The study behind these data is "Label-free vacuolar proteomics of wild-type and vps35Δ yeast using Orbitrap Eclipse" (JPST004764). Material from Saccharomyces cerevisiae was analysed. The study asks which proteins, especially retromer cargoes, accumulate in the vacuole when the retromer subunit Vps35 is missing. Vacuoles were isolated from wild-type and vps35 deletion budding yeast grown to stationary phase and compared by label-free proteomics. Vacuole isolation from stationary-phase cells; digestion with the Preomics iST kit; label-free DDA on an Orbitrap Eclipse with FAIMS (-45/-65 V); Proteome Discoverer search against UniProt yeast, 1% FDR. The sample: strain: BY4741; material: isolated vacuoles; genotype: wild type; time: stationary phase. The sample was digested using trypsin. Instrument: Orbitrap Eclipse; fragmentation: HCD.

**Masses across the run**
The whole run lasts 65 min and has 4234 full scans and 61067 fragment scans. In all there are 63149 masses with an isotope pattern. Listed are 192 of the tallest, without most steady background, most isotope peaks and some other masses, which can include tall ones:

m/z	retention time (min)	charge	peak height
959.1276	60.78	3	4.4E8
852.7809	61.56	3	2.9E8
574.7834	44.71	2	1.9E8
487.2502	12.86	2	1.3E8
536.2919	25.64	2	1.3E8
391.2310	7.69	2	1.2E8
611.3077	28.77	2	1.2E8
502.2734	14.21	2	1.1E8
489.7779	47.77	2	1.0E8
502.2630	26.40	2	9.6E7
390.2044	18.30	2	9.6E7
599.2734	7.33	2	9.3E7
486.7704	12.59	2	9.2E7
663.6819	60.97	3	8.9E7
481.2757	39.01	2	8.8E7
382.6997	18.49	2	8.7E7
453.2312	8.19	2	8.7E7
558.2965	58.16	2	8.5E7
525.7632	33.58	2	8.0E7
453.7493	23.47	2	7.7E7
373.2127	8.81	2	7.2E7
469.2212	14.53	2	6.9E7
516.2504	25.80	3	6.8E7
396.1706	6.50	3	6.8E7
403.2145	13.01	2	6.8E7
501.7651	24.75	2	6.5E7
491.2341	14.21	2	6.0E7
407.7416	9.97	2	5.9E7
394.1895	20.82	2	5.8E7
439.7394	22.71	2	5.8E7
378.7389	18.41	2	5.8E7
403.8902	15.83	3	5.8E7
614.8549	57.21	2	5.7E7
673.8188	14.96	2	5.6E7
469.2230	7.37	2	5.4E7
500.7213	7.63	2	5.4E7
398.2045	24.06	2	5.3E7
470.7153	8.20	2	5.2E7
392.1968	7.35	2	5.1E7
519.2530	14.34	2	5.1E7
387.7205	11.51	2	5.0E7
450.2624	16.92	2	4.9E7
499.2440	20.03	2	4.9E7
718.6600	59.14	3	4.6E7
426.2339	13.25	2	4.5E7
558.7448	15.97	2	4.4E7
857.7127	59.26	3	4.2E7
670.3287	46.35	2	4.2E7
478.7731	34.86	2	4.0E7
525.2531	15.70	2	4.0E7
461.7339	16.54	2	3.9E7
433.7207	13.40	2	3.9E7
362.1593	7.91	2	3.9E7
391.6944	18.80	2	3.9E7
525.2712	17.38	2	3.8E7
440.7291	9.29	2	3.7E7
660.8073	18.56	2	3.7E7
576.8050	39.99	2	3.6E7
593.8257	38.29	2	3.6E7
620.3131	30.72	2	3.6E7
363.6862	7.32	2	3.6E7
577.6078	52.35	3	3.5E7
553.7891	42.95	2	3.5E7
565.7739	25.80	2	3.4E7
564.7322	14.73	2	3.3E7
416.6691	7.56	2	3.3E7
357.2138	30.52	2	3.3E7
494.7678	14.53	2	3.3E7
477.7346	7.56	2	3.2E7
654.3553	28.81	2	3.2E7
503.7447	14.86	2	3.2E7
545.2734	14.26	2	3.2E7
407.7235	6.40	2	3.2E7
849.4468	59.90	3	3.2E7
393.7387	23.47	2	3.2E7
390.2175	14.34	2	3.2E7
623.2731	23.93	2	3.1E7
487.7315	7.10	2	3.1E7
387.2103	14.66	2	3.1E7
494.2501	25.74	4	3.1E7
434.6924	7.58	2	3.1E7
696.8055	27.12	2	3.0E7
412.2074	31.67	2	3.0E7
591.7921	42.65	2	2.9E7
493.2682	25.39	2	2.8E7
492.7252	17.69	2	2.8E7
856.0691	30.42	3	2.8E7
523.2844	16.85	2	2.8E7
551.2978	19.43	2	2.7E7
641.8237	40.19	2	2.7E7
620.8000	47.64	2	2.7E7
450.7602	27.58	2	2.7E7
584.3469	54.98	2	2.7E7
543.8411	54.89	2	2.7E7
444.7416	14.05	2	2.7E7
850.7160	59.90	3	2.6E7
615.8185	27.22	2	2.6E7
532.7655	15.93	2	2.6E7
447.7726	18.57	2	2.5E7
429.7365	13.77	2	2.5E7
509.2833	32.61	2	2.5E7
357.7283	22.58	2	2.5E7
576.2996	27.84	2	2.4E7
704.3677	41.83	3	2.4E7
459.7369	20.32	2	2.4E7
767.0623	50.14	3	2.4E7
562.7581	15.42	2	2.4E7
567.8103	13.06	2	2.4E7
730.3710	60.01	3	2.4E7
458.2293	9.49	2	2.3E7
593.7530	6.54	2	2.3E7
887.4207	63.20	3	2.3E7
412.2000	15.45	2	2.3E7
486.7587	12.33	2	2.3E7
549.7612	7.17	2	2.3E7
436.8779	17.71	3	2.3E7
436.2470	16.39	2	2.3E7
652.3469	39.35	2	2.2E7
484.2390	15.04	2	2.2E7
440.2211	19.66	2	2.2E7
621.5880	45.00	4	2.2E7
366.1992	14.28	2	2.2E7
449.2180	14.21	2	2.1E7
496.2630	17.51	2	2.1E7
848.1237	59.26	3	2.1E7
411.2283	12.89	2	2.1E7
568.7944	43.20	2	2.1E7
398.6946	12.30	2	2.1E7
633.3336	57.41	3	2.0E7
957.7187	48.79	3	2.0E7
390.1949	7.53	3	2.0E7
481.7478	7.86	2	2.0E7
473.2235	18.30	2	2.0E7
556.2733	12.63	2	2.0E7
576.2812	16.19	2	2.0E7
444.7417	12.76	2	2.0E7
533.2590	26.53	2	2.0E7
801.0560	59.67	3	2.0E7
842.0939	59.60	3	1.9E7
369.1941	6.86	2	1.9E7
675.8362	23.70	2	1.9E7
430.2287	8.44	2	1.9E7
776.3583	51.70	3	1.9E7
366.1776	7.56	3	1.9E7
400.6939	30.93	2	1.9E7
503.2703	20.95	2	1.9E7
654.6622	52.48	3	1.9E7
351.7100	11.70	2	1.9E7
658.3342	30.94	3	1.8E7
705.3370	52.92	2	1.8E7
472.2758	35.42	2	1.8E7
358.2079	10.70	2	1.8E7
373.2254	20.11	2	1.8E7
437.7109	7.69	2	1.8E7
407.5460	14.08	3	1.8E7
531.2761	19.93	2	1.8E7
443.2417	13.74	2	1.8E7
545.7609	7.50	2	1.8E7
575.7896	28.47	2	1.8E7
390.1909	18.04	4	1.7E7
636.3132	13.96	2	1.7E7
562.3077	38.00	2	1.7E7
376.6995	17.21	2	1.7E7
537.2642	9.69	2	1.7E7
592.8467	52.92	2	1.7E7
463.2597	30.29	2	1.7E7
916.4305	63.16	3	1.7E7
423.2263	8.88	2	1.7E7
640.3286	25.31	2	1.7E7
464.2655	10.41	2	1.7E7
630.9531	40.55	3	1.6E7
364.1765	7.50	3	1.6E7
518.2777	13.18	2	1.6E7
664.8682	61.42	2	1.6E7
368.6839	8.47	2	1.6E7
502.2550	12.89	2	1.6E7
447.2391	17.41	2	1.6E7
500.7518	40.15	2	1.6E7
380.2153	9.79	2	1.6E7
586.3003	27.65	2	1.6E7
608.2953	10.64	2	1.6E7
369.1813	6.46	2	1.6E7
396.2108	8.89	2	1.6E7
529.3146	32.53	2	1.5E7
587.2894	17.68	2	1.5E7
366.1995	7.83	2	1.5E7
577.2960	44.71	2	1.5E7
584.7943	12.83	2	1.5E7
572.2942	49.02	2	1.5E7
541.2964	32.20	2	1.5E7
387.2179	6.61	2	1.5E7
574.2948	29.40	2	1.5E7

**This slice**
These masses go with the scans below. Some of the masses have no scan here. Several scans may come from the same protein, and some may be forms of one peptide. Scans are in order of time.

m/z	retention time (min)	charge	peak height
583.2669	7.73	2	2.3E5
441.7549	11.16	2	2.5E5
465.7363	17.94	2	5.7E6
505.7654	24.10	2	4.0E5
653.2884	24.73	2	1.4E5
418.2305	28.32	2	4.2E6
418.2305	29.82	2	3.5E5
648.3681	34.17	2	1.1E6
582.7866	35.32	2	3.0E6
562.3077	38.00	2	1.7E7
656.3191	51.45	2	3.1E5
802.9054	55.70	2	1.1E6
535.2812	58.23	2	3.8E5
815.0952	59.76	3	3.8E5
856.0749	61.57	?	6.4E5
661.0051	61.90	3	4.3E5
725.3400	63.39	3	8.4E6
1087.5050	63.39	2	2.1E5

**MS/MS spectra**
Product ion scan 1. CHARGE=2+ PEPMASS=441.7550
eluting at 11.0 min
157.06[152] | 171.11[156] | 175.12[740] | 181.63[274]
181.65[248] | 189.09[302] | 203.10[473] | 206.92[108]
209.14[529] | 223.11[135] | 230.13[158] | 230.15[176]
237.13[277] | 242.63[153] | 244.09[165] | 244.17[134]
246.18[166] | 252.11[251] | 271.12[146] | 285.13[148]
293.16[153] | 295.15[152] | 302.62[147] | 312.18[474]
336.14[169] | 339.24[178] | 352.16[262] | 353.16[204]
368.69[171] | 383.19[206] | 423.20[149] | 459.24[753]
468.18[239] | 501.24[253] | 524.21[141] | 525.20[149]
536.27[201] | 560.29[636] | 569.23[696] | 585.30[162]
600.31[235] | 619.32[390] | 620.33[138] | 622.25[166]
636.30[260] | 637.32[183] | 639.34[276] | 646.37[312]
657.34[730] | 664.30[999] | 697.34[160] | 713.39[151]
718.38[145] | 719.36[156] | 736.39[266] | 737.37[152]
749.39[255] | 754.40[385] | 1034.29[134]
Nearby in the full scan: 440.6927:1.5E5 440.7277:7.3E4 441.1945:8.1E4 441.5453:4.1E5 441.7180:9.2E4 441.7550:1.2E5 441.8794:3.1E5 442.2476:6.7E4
Candidate: HVDALTVK
Estimated probability: 95%
Other contenders: none
Source protein: Vacuolar aminopeptidase 1 (APE1, P14904)
Ions assigned: 246.18 y2 +VK, 646.37 y6, 237.13 b2 +HV, 352.16 b3 +D, 423.20 b4 +A, 536.27 b5 +L, 637.32 b6 +T, 736.39 b7 +V, 368.69 b7 2+, 619.32 b6-H2O, 718.38 b7-H2O, 209.14 a2

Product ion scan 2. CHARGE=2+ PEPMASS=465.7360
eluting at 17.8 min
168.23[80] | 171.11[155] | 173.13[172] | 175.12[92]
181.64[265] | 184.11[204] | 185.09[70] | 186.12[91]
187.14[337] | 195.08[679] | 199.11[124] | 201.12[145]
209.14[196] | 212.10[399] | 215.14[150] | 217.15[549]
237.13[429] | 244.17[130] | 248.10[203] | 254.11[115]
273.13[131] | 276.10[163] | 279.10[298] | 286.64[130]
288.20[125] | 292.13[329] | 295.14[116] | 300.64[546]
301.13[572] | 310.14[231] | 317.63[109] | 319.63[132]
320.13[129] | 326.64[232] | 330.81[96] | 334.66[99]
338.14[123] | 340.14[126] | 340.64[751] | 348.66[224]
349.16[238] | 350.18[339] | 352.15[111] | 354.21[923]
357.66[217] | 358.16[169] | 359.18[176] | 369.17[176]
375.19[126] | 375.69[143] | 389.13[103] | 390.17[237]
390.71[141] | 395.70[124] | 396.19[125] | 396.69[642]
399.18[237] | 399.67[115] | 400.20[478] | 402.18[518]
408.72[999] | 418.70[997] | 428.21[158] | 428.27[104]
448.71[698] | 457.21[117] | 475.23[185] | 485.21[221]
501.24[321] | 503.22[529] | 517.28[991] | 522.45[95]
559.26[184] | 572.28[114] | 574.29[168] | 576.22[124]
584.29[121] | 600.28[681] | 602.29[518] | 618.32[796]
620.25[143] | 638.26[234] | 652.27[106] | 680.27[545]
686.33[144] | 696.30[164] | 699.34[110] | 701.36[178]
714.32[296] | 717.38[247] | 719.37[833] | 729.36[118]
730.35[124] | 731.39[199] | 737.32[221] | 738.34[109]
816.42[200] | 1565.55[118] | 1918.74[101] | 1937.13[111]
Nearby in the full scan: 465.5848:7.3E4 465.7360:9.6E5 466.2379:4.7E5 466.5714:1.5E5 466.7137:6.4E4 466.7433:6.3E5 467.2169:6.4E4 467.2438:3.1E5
Candidate: NPTTYHVV
Estimated probability: 99%
Other contenders: none
Source protein: Vacuolar aminopeptidase 1 (APE1, P14904)
Ions assigned: 217.15 y2 +VV, 354.21 y3 +H, 517.28 y4 +Y, 618.32 y5 +T, 719.37 y6 +T, 816.42 y7 +P, 408.72 y7 2+, 212.10 b2 +NP, 714.32 b6, 357.66 b6 2+, 701.36 y6-H2O, 195.08 b2-NH3, 295.14 b3-H2O, 396.19 b4-H2O, 696.30 b6-H2O, 348.66 b6-H2O 2+, 184.11 a2, 400.20 YHV internal, 402.18 TYH internal, 501.24 TYHV internal, 503.22 TTYH internal, 600.28 PTTYH internal, 699.34 PTTYHV internal

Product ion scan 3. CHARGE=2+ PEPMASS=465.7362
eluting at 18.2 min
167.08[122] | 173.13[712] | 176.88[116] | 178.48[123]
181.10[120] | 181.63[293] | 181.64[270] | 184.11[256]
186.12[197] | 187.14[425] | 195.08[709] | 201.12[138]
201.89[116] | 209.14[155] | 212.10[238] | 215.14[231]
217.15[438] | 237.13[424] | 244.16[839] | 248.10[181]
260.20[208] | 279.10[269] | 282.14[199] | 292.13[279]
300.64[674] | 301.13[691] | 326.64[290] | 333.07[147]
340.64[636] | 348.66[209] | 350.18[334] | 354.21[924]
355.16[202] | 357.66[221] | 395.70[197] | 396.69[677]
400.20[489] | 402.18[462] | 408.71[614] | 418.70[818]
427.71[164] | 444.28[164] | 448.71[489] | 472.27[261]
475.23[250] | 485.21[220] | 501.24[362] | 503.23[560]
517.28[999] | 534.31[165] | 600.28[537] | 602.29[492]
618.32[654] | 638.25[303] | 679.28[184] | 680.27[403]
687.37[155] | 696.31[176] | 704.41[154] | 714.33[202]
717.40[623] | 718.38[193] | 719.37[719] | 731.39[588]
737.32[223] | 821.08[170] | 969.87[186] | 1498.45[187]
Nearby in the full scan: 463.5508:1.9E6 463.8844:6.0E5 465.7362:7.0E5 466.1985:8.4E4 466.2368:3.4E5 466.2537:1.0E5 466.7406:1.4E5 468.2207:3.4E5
Same precursor as scan 2 and at about the same time. Recurring here: that scan's b6, b6 2+, y2, y3, y4, y5, y6 and y7 2+.
Candidate: NPTTYHVV
Estimated probability: 99%
Other contenders: none
Source protein: Vacuolar aminopeptidase 1 (APE1, P14904)
Ions assigned: 217.15 y2 +VV, 354.21 y3 +H, 517.28 y4 +Y, 618.32 y5 +T, 719.37 y6 +T, 408.71 y7 2+ +P, 212.10 b2 +NP, 714.33 b6, 357.66 b6 2+, 195.08 b2-NH3, 696.31 b6-H2O, 348.66 b6-H2O 2+, 184.11 a2, 400.20 YHV internal, 402.18 TYH internal, 501.24 TYHV internal, 503.23 TTYH internal, 600.28 PTTYH internal

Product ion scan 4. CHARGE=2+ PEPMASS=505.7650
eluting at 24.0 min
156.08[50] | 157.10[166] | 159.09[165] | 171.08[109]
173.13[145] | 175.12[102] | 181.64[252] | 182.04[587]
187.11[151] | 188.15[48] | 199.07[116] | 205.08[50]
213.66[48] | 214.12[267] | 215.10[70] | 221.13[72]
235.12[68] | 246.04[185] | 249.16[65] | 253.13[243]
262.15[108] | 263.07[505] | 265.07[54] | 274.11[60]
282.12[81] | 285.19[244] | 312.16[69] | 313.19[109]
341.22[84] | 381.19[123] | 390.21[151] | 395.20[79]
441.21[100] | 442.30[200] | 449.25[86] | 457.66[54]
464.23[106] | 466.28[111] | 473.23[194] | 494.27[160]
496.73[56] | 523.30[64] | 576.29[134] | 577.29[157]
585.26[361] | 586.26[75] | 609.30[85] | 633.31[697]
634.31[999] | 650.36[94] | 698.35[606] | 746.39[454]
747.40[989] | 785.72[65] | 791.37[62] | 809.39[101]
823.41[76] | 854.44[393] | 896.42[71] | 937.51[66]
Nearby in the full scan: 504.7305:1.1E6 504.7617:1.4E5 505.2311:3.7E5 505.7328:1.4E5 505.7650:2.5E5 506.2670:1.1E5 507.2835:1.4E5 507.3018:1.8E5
Candidate: GVGVIGSHVDA
Estimated probability: 99%
Other contenders: none
Source protein: Vacuolar aminopeptidase 1 (APE1, P14904)
Ions assigned: 205.08 y2 +DA, 441.21 y4 +HV, 585.26 y6 +GS, 698.35 y7 +I, 854.44 y9 +GV, 157.10 b2 +GV, 214.12 b3 +G, 313.19 b4 +V, 390.21 y8-H2O 2+, 285.19 a4

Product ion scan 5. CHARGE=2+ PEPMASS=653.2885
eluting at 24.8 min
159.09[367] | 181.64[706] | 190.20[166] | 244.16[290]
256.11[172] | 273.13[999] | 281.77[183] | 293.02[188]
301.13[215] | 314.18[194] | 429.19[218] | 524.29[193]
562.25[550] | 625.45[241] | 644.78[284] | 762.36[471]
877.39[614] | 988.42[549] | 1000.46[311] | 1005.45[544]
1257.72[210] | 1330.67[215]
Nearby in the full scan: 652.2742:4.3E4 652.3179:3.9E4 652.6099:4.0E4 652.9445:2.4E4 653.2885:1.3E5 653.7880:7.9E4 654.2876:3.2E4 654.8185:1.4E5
Candidate: NWQDSIGEDGGK
Estimated probability: 90%
Other contenders: none
Source protein: Vacuolar aminopeptidase 1 (APE1, P14904)
Ions assigned: 562.25 y6, 762.36 y8 +SI, 877.39 y9 +D, 1005.45 y10 +Q, 301.13 b2 +NW, 429.19 b3 +Q, 988.42 y10-NH3, 273.13 a2, 644.78 parent-NH3 2+, 159.09 Imm-W

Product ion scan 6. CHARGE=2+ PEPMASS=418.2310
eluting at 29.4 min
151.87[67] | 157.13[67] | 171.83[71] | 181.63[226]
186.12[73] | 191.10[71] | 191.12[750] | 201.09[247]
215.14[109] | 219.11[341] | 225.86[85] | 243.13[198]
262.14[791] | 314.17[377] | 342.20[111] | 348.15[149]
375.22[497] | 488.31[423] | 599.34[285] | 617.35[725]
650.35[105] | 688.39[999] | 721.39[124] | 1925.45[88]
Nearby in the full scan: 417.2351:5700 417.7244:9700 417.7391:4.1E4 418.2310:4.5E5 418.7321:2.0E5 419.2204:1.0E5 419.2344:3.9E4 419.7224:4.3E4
Candidate: FAELLDK
Estimated probability: 99%
Other contenders: none
Source protein: Vacuolar aminopeptidase 1 (APE1, P14904)
Ions assigned: 262.14 y2 +DK, 375.22 y3 +L, 488.31 y4 +L, 617.35 y5 +E, 688.39 y6 +A, 219.11 b2 +FA, 348.15 b3 +E, 599.34 y5-H2O, 191.12 a2, 201.09 AE internal, 215.14 EL-CO internal, 243.13 EL internal, 314.17 AEL internal, 342.20 LLD internal

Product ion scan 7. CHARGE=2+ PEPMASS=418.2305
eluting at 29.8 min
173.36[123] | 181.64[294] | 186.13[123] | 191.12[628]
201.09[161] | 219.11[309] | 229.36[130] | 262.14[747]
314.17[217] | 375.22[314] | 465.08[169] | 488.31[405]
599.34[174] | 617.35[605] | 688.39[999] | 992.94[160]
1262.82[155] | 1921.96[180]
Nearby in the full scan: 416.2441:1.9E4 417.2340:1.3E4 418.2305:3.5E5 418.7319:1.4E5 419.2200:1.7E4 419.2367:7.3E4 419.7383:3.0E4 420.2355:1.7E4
Same precursor as scan 6 and at about the same time. Shared peaks include that scan's b2, y2, y3, y4, y5 and y6.
Candidate: FAELLDK
Estimated probability: 99%
Other contenders: none
Source protein: Vacuolar aminopeptidase 1 (APE1, P14904)
Ions assigned: 262.14 y2 +DK, 375.22 y3 +L, 488.31 y4 +L, 617.35 y5 +E, 688.39 y6 +A, 219.11 b2 +FA, 599.34 y5-H2O, 191.12 a2, 201.09 AE internal, 314.17 AEL internal

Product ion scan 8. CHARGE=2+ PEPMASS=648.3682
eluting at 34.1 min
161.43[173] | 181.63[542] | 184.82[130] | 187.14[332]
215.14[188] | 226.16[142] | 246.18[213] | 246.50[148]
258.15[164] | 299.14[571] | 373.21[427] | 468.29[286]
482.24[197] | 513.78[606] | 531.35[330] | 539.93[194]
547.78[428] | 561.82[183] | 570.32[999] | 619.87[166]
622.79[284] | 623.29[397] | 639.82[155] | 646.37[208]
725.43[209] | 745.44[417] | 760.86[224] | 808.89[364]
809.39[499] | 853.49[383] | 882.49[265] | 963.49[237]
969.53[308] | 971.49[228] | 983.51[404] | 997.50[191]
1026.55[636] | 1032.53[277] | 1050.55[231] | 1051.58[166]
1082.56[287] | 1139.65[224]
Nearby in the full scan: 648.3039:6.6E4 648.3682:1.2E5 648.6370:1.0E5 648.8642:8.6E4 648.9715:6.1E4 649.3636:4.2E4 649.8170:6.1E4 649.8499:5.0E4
Compared with scan 1, the neutral mass is about 413.23 Da heavier. Shared peaks include scan 1's y2 and y6. Moved by the same mass: that scan's b6 to 1050.55 (b11 here).
Candidate: GVIGSHVDALTVK
Estimated probability: 99%
Other contenders: none
Source protein: Vacuolar aminopeptidase 1 (APE1, P14904)
Ions assigned: 246.18 y2 +VK, 531.35 y5 +ALT, 646.37 y6 +D, 745.44 y7 +V, 969.53 y9 +SH, 1026.55 y10 +G, 513.78 y10 2+, 1139.65 y11 +I, 570.32 y11 2+, 1050.55 b11, 1032.53 b11-H2O, 258.15 IGS internal

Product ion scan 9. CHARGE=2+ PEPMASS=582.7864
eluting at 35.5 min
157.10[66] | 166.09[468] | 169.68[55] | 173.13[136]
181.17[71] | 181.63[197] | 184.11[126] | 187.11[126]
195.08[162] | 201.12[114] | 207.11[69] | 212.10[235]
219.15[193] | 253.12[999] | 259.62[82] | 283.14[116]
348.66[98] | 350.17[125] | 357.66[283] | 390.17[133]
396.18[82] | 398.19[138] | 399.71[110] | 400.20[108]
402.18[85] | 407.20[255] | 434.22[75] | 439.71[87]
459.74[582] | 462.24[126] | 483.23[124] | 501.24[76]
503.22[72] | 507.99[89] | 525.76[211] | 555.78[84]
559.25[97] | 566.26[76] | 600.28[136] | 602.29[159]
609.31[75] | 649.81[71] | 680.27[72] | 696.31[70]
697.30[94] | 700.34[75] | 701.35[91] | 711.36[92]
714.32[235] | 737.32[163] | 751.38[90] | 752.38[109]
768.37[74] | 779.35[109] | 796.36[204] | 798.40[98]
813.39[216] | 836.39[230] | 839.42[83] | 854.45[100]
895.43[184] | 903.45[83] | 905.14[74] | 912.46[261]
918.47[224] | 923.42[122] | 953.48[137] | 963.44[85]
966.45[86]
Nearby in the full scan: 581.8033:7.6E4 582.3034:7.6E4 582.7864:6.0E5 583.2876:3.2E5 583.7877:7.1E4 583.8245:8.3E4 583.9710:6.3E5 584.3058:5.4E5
Against scan 3, this peptide measures about 234.10 Da heavier. The peaks in common include that scan's b2, b6 and b6 2+. Shifted by that mass, divided by the ion's charge: scan 3's y4 to 751.38 (y6 here), y6 to 953.48 (y8 here), y7 2+ to 525.76 (y9 2+ here).
Candidate: NPTTYHVVSF
Estimated probability: 99%
Other contenders: none
Source protein: Vacuolar aminopeptidase 1 (APE1, P14904)
Ions assigned: 166.09 y1 +F, 253.12 y2 +S, 751.38 y6, 953.48 y8 +TT, 525.76 y9 2+ +P, 212.10 b2 +NP, 714.32 b6, 357.66 b6 2+, 813.39 b7 +V, 407.20 b7 2+, 912.46 b8 +V, 195.08 b2-NH3, 396.18 b4-H2O, 559.25 b5-H2O, 696.31 b6-H2O, 697.30 b6-NH3, 348.66 b6-H2O 2+, 796.36 b7-NH3, 398.19 b7-H2O 2+, 895.43 b8-NH3, 184.11 a2, 187.11 VS internal, 400.20 YHV internal, 501.24 TYHV internal, 503.22 TTYH internal, 600.28 PTTYH internal

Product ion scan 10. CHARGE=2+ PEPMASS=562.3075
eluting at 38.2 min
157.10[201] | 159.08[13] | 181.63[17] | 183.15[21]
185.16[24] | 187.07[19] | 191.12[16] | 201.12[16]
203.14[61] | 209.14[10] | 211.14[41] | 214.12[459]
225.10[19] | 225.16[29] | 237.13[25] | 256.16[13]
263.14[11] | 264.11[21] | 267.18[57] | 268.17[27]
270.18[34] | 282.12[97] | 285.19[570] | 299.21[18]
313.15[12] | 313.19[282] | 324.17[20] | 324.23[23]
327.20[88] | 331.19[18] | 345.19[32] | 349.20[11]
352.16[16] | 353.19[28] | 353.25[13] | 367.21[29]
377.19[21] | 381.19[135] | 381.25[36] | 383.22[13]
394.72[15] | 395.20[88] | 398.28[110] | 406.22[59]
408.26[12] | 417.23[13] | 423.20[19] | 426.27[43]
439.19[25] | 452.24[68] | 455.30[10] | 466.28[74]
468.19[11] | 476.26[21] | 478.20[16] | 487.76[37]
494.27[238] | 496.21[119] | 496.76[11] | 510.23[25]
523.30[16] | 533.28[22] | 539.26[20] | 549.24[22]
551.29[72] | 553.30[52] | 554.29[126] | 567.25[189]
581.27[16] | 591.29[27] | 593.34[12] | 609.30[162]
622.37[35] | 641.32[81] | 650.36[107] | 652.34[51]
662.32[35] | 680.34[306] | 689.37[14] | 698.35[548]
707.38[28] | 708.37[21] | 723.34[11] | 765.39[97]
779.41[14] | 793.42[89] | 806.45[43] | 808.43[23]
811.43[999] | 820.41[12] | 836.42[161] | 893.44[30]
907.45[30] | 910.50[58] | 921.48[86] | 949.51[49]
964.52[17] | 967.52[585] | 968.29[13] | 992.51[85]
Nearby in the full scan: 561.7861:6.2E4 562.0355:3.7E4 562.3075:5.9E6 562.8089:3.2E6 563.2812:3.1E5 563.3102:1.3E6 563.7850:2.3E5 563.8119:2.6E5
Against scan 4, this peptide measures about 113.09 Da heavier. Shared peaks include scan 4's b2, b3 and b4. Shifted by that mass: scan 4's y4 to 554.29 (y5 here), y6 to 698.35 (y7 here), y7 to 811.43 (y8 here), y9 to 967.52 (y10 here).
Candidate: GVGVIGSHVDAL
Estimated probability: 99%
Other contenders: none
Source protein: Vacuolar aminopeptidase 1 (APE1, P14904)
Ions assigned: 203.14 y2 +AL, 417.23 y4 +VD, 554.29 y5 +H, 641.32 y6 +S, 698.35 y7 +G, 811.43 y8 +I, 406.22 y8 2+, 910.50 y9 +V, 967.52 y10 +G, 157.10 b2 +GV, 214.12 b3 +G, 313.19 b4 +V, 426.27 b5 +I, 707.38 b8 +GSH, 806.45 b9 +V, 921.48 b10 +D, 992.51 b11 +A, 496.76 b11 2+, 680.34 y7-H2O, 793.42 y8-H2O, 949.51 y10-H2O, 408.26 b5-H2O, 689.37 b8-H2O, 345.19 b8-H2O 2+, 394.72 b9-H2O 2+, 452.24 b10-H2O 2+, 487.76 b11-H2O 2+, 285.19 a4, 398.28 a5, 964.52 a11, 553.30 parent-H2O 2+, 159.08 DA-CO internal, 187.07 DA internal, 209.14 HV-CO internal, 225.10 SH internal, 237.13 HV internal, 256.16 VGV internal, 264.11 GSH-H2O internal, 270.18 GVI internal, 282.12 GSH internal, 324.17 SHV internal, 327.20 GVIG internal, 352.16 HVD internal, 381.19 GSHV internal, 395.20 IGSH internal, 423.20 HVDA internal, 439.19 SHVD internal

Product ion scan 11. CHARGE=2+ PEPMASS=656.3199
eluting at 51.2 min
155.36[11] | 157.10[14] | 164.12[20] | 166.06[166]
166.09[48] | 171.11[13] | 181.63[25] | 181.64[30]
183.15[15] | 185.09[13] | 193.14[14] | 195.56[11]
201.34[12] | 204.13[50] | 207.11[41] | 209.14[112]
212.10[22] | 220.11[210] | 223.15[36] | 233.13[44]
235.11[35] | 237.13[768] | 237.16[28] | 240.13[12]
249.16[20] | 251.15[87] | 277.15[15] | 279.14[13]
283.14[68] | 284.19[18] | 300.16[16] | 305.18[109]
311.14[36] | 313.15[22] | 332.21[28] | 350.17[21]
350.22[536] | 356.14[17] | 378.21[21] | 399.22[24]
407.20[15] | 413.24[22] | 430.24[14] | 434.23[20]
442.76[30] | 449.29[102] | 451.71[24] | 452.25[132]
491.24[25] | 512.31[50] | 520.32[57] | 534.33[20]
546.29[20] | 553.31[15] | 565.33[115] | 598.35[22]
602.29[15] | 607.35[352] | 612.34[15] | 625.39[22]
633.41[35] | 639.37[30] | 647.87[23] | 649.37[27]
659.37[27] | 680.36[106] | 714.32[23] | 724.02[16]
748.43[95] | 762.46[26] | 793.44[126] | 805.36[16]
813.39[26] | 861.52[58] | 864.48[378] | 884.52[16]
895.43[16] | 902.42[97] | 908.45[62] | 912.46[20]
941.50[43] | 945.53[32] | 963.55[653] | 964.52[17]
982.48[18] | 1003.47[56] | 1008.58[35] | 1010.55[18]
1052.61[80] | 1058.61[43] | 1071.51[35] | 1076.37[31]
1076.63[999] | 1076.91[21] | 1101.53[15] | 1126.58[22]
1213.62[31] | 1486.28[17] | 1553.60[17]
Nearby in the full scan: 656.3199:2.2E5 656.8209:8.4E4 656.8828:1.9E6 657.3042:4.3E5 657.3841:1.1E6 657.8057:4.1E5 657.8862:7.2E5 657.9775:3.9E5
Candidate: not identified

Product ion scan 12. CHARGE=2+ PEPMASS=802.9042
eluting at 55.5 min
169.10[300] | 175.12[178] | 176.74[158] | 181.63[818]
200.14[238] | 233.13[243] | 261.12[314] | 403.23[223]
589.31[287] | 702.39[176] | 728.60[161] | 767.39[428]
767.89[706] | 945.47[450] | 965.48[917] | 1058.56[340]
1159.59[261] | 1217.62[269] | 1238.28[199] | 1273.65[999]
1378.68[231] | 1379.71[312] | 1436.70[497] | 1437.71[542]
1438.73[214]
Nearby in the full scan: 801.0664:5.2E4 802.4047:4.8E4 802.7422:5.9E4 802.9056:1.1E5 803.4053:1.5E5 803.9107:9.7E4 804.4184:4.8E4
Candidate: APYGGTLNELWLDR
Estimated probability: 99%
Other contenders: none
Source protein: Vacuolar aminopeptidase 1 (APE1, P14904)
Ions assigned: 175.12 y1 +R, 403.23 y3 +LD, 589.31 y4 +W, 702.39 y5 +L, 945.47 y7 +NE, 1058.56 y8 +L, 1159.59 y9 +T, 1273.65 y11 +GG, 1436.70 y12 +Y, 767.39 y13 2+ +P, 169.10 b2 +AP, 233.13 PY-CO internal, 261.12 PY internal, 767.89 y13 2+ isotope, 1437.71 y12 isotope

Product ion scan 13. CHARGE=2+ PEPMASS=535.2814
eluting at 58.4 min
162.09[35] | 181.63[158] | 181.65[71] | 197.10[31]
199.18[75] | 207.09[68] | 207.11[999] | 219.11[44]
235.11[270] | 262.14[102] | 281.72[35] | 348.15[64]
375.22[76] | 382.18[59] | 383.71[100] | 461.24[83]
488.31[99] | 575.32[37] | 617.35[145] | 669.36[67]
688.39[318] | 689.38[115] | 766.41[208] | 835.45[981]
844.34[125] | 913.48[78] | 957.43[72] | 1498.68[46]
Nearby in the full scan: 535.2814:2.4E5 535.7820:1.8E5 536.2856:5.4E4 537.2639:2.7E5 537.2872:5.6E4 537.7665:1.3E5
Against scan 6, this peptide measures about 234.10 Da heavier. Shared peaks include that scan's y2, y3, y4, y5 and y6.
Candidate: SFFAELLDK
Estimated probability: 99%
Other contenders: none
Source protein: Vacuolar aminopeptidase 1 (APE1, P14904)
Ions assigned: 262.14 y2 +DK, 375.22 y3 +L, 488.31 y4 +L, 617.35 y5 +E, 688.39 y6 +A, 835.45 y7 +F, 235.11 b2 +SF, 382.18 b3 +F, 207.11 a2, 219.11 FA internal, 348.15 FAE internal, 461.24 FAEL internal

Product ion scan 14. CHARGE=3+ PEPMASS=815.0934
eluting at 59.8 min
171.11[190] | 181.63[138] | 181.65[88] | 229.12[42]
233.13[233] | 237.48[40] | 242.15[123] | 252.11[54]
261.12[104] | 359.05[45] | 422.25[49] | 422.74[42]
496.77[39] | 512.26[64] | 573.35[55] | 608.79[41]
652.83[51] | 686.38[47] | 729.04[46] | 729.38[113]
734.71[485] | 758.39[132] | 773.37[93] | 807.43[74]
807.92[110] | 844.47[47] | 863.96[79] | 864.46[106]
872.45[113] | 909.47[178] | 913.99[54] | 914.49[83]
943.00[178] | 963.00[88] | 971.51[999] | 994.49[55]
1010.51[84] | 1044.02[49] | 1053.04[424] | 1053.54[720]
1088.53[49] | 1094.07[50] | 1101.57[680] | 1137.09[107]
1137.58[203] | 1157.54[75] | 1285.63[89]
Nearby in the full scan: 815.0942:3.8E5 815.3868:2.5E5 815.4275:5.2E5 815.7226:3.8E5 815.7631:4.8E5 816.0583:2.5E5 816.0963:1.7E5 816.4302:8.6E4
Candidate: AVAPYGGTLNELWLDRDLGIGGR
Estimated probability: 90%
Other contenders: none
Source protein: Vacuolar aminopeptidase 1 (APE1, P14904)
Ions assigned: 422.25 y8 2+, 807.43 y14 2+, 863.96 y15 2+ +L, 914.49 y16 2+ +T, 943.00 y17 2+ +G, 971.51 y18 2+ +G, 1053.04 y19 2+ +Y, 1101.57 y20 2+ +P, 734.71 y20 3+, 1137.09 y21 2+ +A, 758.39 y21 3+, 171.11 b2 +AV, 242.15 b3 +A, 963.00 y18-NH3 2+, 229.12 LD internal, 233.13 PY-CO internal, 261.12 PY internal, 864.46 y15 2+ isotope, 1053.54 y19 2+ isotope

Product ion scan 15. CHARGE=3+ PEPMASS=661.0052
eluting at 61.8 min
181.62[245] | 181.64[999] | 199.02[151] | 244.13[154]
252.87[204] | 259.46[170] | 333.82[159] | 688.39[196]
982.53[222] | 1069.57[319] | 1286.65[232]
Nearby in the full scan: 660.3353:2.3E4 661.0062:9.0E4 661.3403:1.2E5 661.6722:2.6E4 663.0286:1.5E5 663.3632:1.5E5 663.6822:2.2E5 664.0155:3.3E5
Candidate: NPTTYHVVSFFAELLDK
Estimated probability: 60%
Other contenders: another sequence or form (prob. 40%)
Source protein: Vacuolar aminopeptidase 1 (APE1, P14904), if the peptide is right
Ions assigned: 688.39 y6, 982.53 y8 +FF, 1069.57 y9 +S, 244.13 y2-H2O

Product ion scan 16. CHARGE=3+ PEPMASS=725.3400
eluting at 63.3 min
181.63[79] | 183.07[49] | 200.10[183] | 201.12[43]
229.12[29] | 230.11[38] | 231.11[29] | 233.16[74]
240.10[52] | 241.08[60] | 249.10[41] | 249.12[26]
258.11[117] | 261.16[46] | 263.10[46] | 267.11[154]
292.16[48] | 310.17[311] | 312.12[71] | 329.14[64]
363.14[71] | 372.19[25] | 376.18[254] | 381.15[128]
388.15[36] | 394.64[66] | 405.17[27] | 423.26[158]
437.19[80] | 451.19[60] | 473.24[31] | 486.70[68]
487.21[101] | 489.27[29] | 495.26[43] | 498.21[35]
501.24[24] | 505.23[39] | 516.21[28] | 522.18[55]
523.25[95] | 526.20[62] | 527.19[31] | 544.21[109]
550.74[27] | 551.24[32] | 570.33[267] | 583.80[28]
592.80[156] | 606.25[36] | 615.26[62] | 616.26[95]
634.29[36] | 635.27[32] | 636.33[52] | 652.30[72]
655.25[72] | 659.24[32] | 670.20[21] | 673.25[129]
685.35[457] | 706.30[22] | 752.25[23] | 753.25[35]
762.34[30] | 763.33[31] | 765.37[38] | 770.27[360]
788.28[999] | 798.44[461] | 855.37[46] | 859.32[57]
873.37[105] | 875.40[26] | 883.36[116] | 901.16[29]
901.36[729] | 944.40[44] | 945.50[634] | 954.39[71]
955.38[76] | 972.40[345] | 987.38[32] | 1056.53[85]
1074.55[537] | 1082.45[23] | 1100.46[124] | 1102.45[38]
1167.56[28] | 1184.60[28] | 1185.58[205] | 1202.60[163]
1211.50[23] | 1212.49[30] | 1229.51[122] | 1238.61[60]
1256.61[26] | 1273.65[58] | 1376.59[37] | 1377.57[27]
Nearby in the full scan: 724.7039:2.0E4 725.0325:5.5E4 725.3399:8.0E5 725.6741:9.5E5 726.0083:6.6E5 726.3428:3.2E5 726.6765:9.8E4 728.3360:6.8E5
Candidate: EHNYEDIAQEFIDFIYK
Estimated probability: 99%
Other contenders: none
Source protein: Vacuolar aminopeptidase 1 (APE1, P14904)
Ions assigned: 310.17 y2 +YK, 423.26 y3 +I, 570.33 y4 +F, 685.35 y5 +D, 798.44 y6 +I, 945.50 y7 +F, 1074.55 y8 +E, 1202.60 y9 +Q, 1273.65 y10 +A, 267.11 b2 +EH, 381.15 b3 +N, 544.21 b4 +Y, 673.25 b5 +E, 788.28 b6 +D, 394.64 b6 2+, 901.36 b7 +I, 451.19 b7 2+, 972.40 b8 +A, 486.70 b8 2+, 1100.46 b9 +Q, 550.74 b9 2+, 1229.51 b10 +E, 292.16 y2-H2O, 1056.53 y8-H2O, 1184.60 y9-H2O, 1185.58 y9-NH3, 592.80 y9-H2O 2+, 1256.61 y10-NH3, 249.10 b2-H2O, 363.14 b3-H2O, 526.20 b4-H2O, 655.25 b5-H2O, 770.27 b6-H2O, 883.36 b7-H2O, 954.39 b8-H2O, 955.38 b8-NH3, 1082.45 b9-H2O, 1211.50 b10-H2O, 1212.49 b10-NH3, 606.25 b10-H2O 2+, 516.21 a4, 873.37 a7, 944.40 a8, 200.10 AQ internal, 201.12 DI-CO internal, 229.12 DI internal, 230.11 QE-CO internal, 233.16 FI-CO internal, 240.10 QE-H2O internal, 258.11 QE internal, 261.16 FI internal, 263.10 DF internal, 329.14 AQE internal, 376.18 FID internal, 405.17 QEF internal, 489.27 IDFI internal, 522.18 NYED internal, 523.25 FIDF internal, 551.24 b9 2+ isotope

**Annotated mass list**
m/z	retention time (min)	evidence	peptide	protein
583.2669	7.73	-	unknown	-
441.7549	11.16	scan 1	HVDALTVK	APE1
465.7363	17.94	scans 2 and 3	NPTTYHVV	APE1
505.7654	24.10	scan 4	GVGVIGSHVDA	APE1
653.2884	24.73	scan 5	NWQDSIGEDGGK	APE1
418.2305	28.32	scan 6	FAELLDK	APE1
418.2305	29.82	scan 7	FAELLDK	APE1
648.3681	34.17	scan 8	GVIGSHVDALTVK	APE1
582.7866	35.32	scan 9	NPTTYHVVSF	APE1
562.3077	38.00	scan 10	GVGVIGSHVDAL	APE1
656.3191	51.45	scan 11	unknown	-
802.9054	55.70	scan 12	APYGGTLNELWLDR	APE1
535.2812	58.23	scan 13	SFFAELLDK	APE1
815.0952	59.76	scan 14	AVAPYGGTLNELWLDRDLGIGGR	APE1
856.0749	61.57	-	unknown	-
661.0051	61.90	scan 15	NPTTYHVVSFFAELLDK (uncertain)	APE1, if the peptide is right
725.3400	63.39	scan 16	EHNYEDIAQEFIDFIYK	APE1
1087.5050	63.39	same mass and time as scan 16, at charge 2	EHNYEDIAQEFIDFIYK	APE1

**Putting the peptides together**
- Scans 1, 2, 3, 4, 5, 6, 7, 8, 9, 10, 12, 13, 14 and 16: 12 peptides of Vacuolar aminopeptidase 1 (APE1, P14904). These scans cover residues 46-79, 90-101, 125-139 and 156-178 of its 514 residues. Scan 15 may belong here too.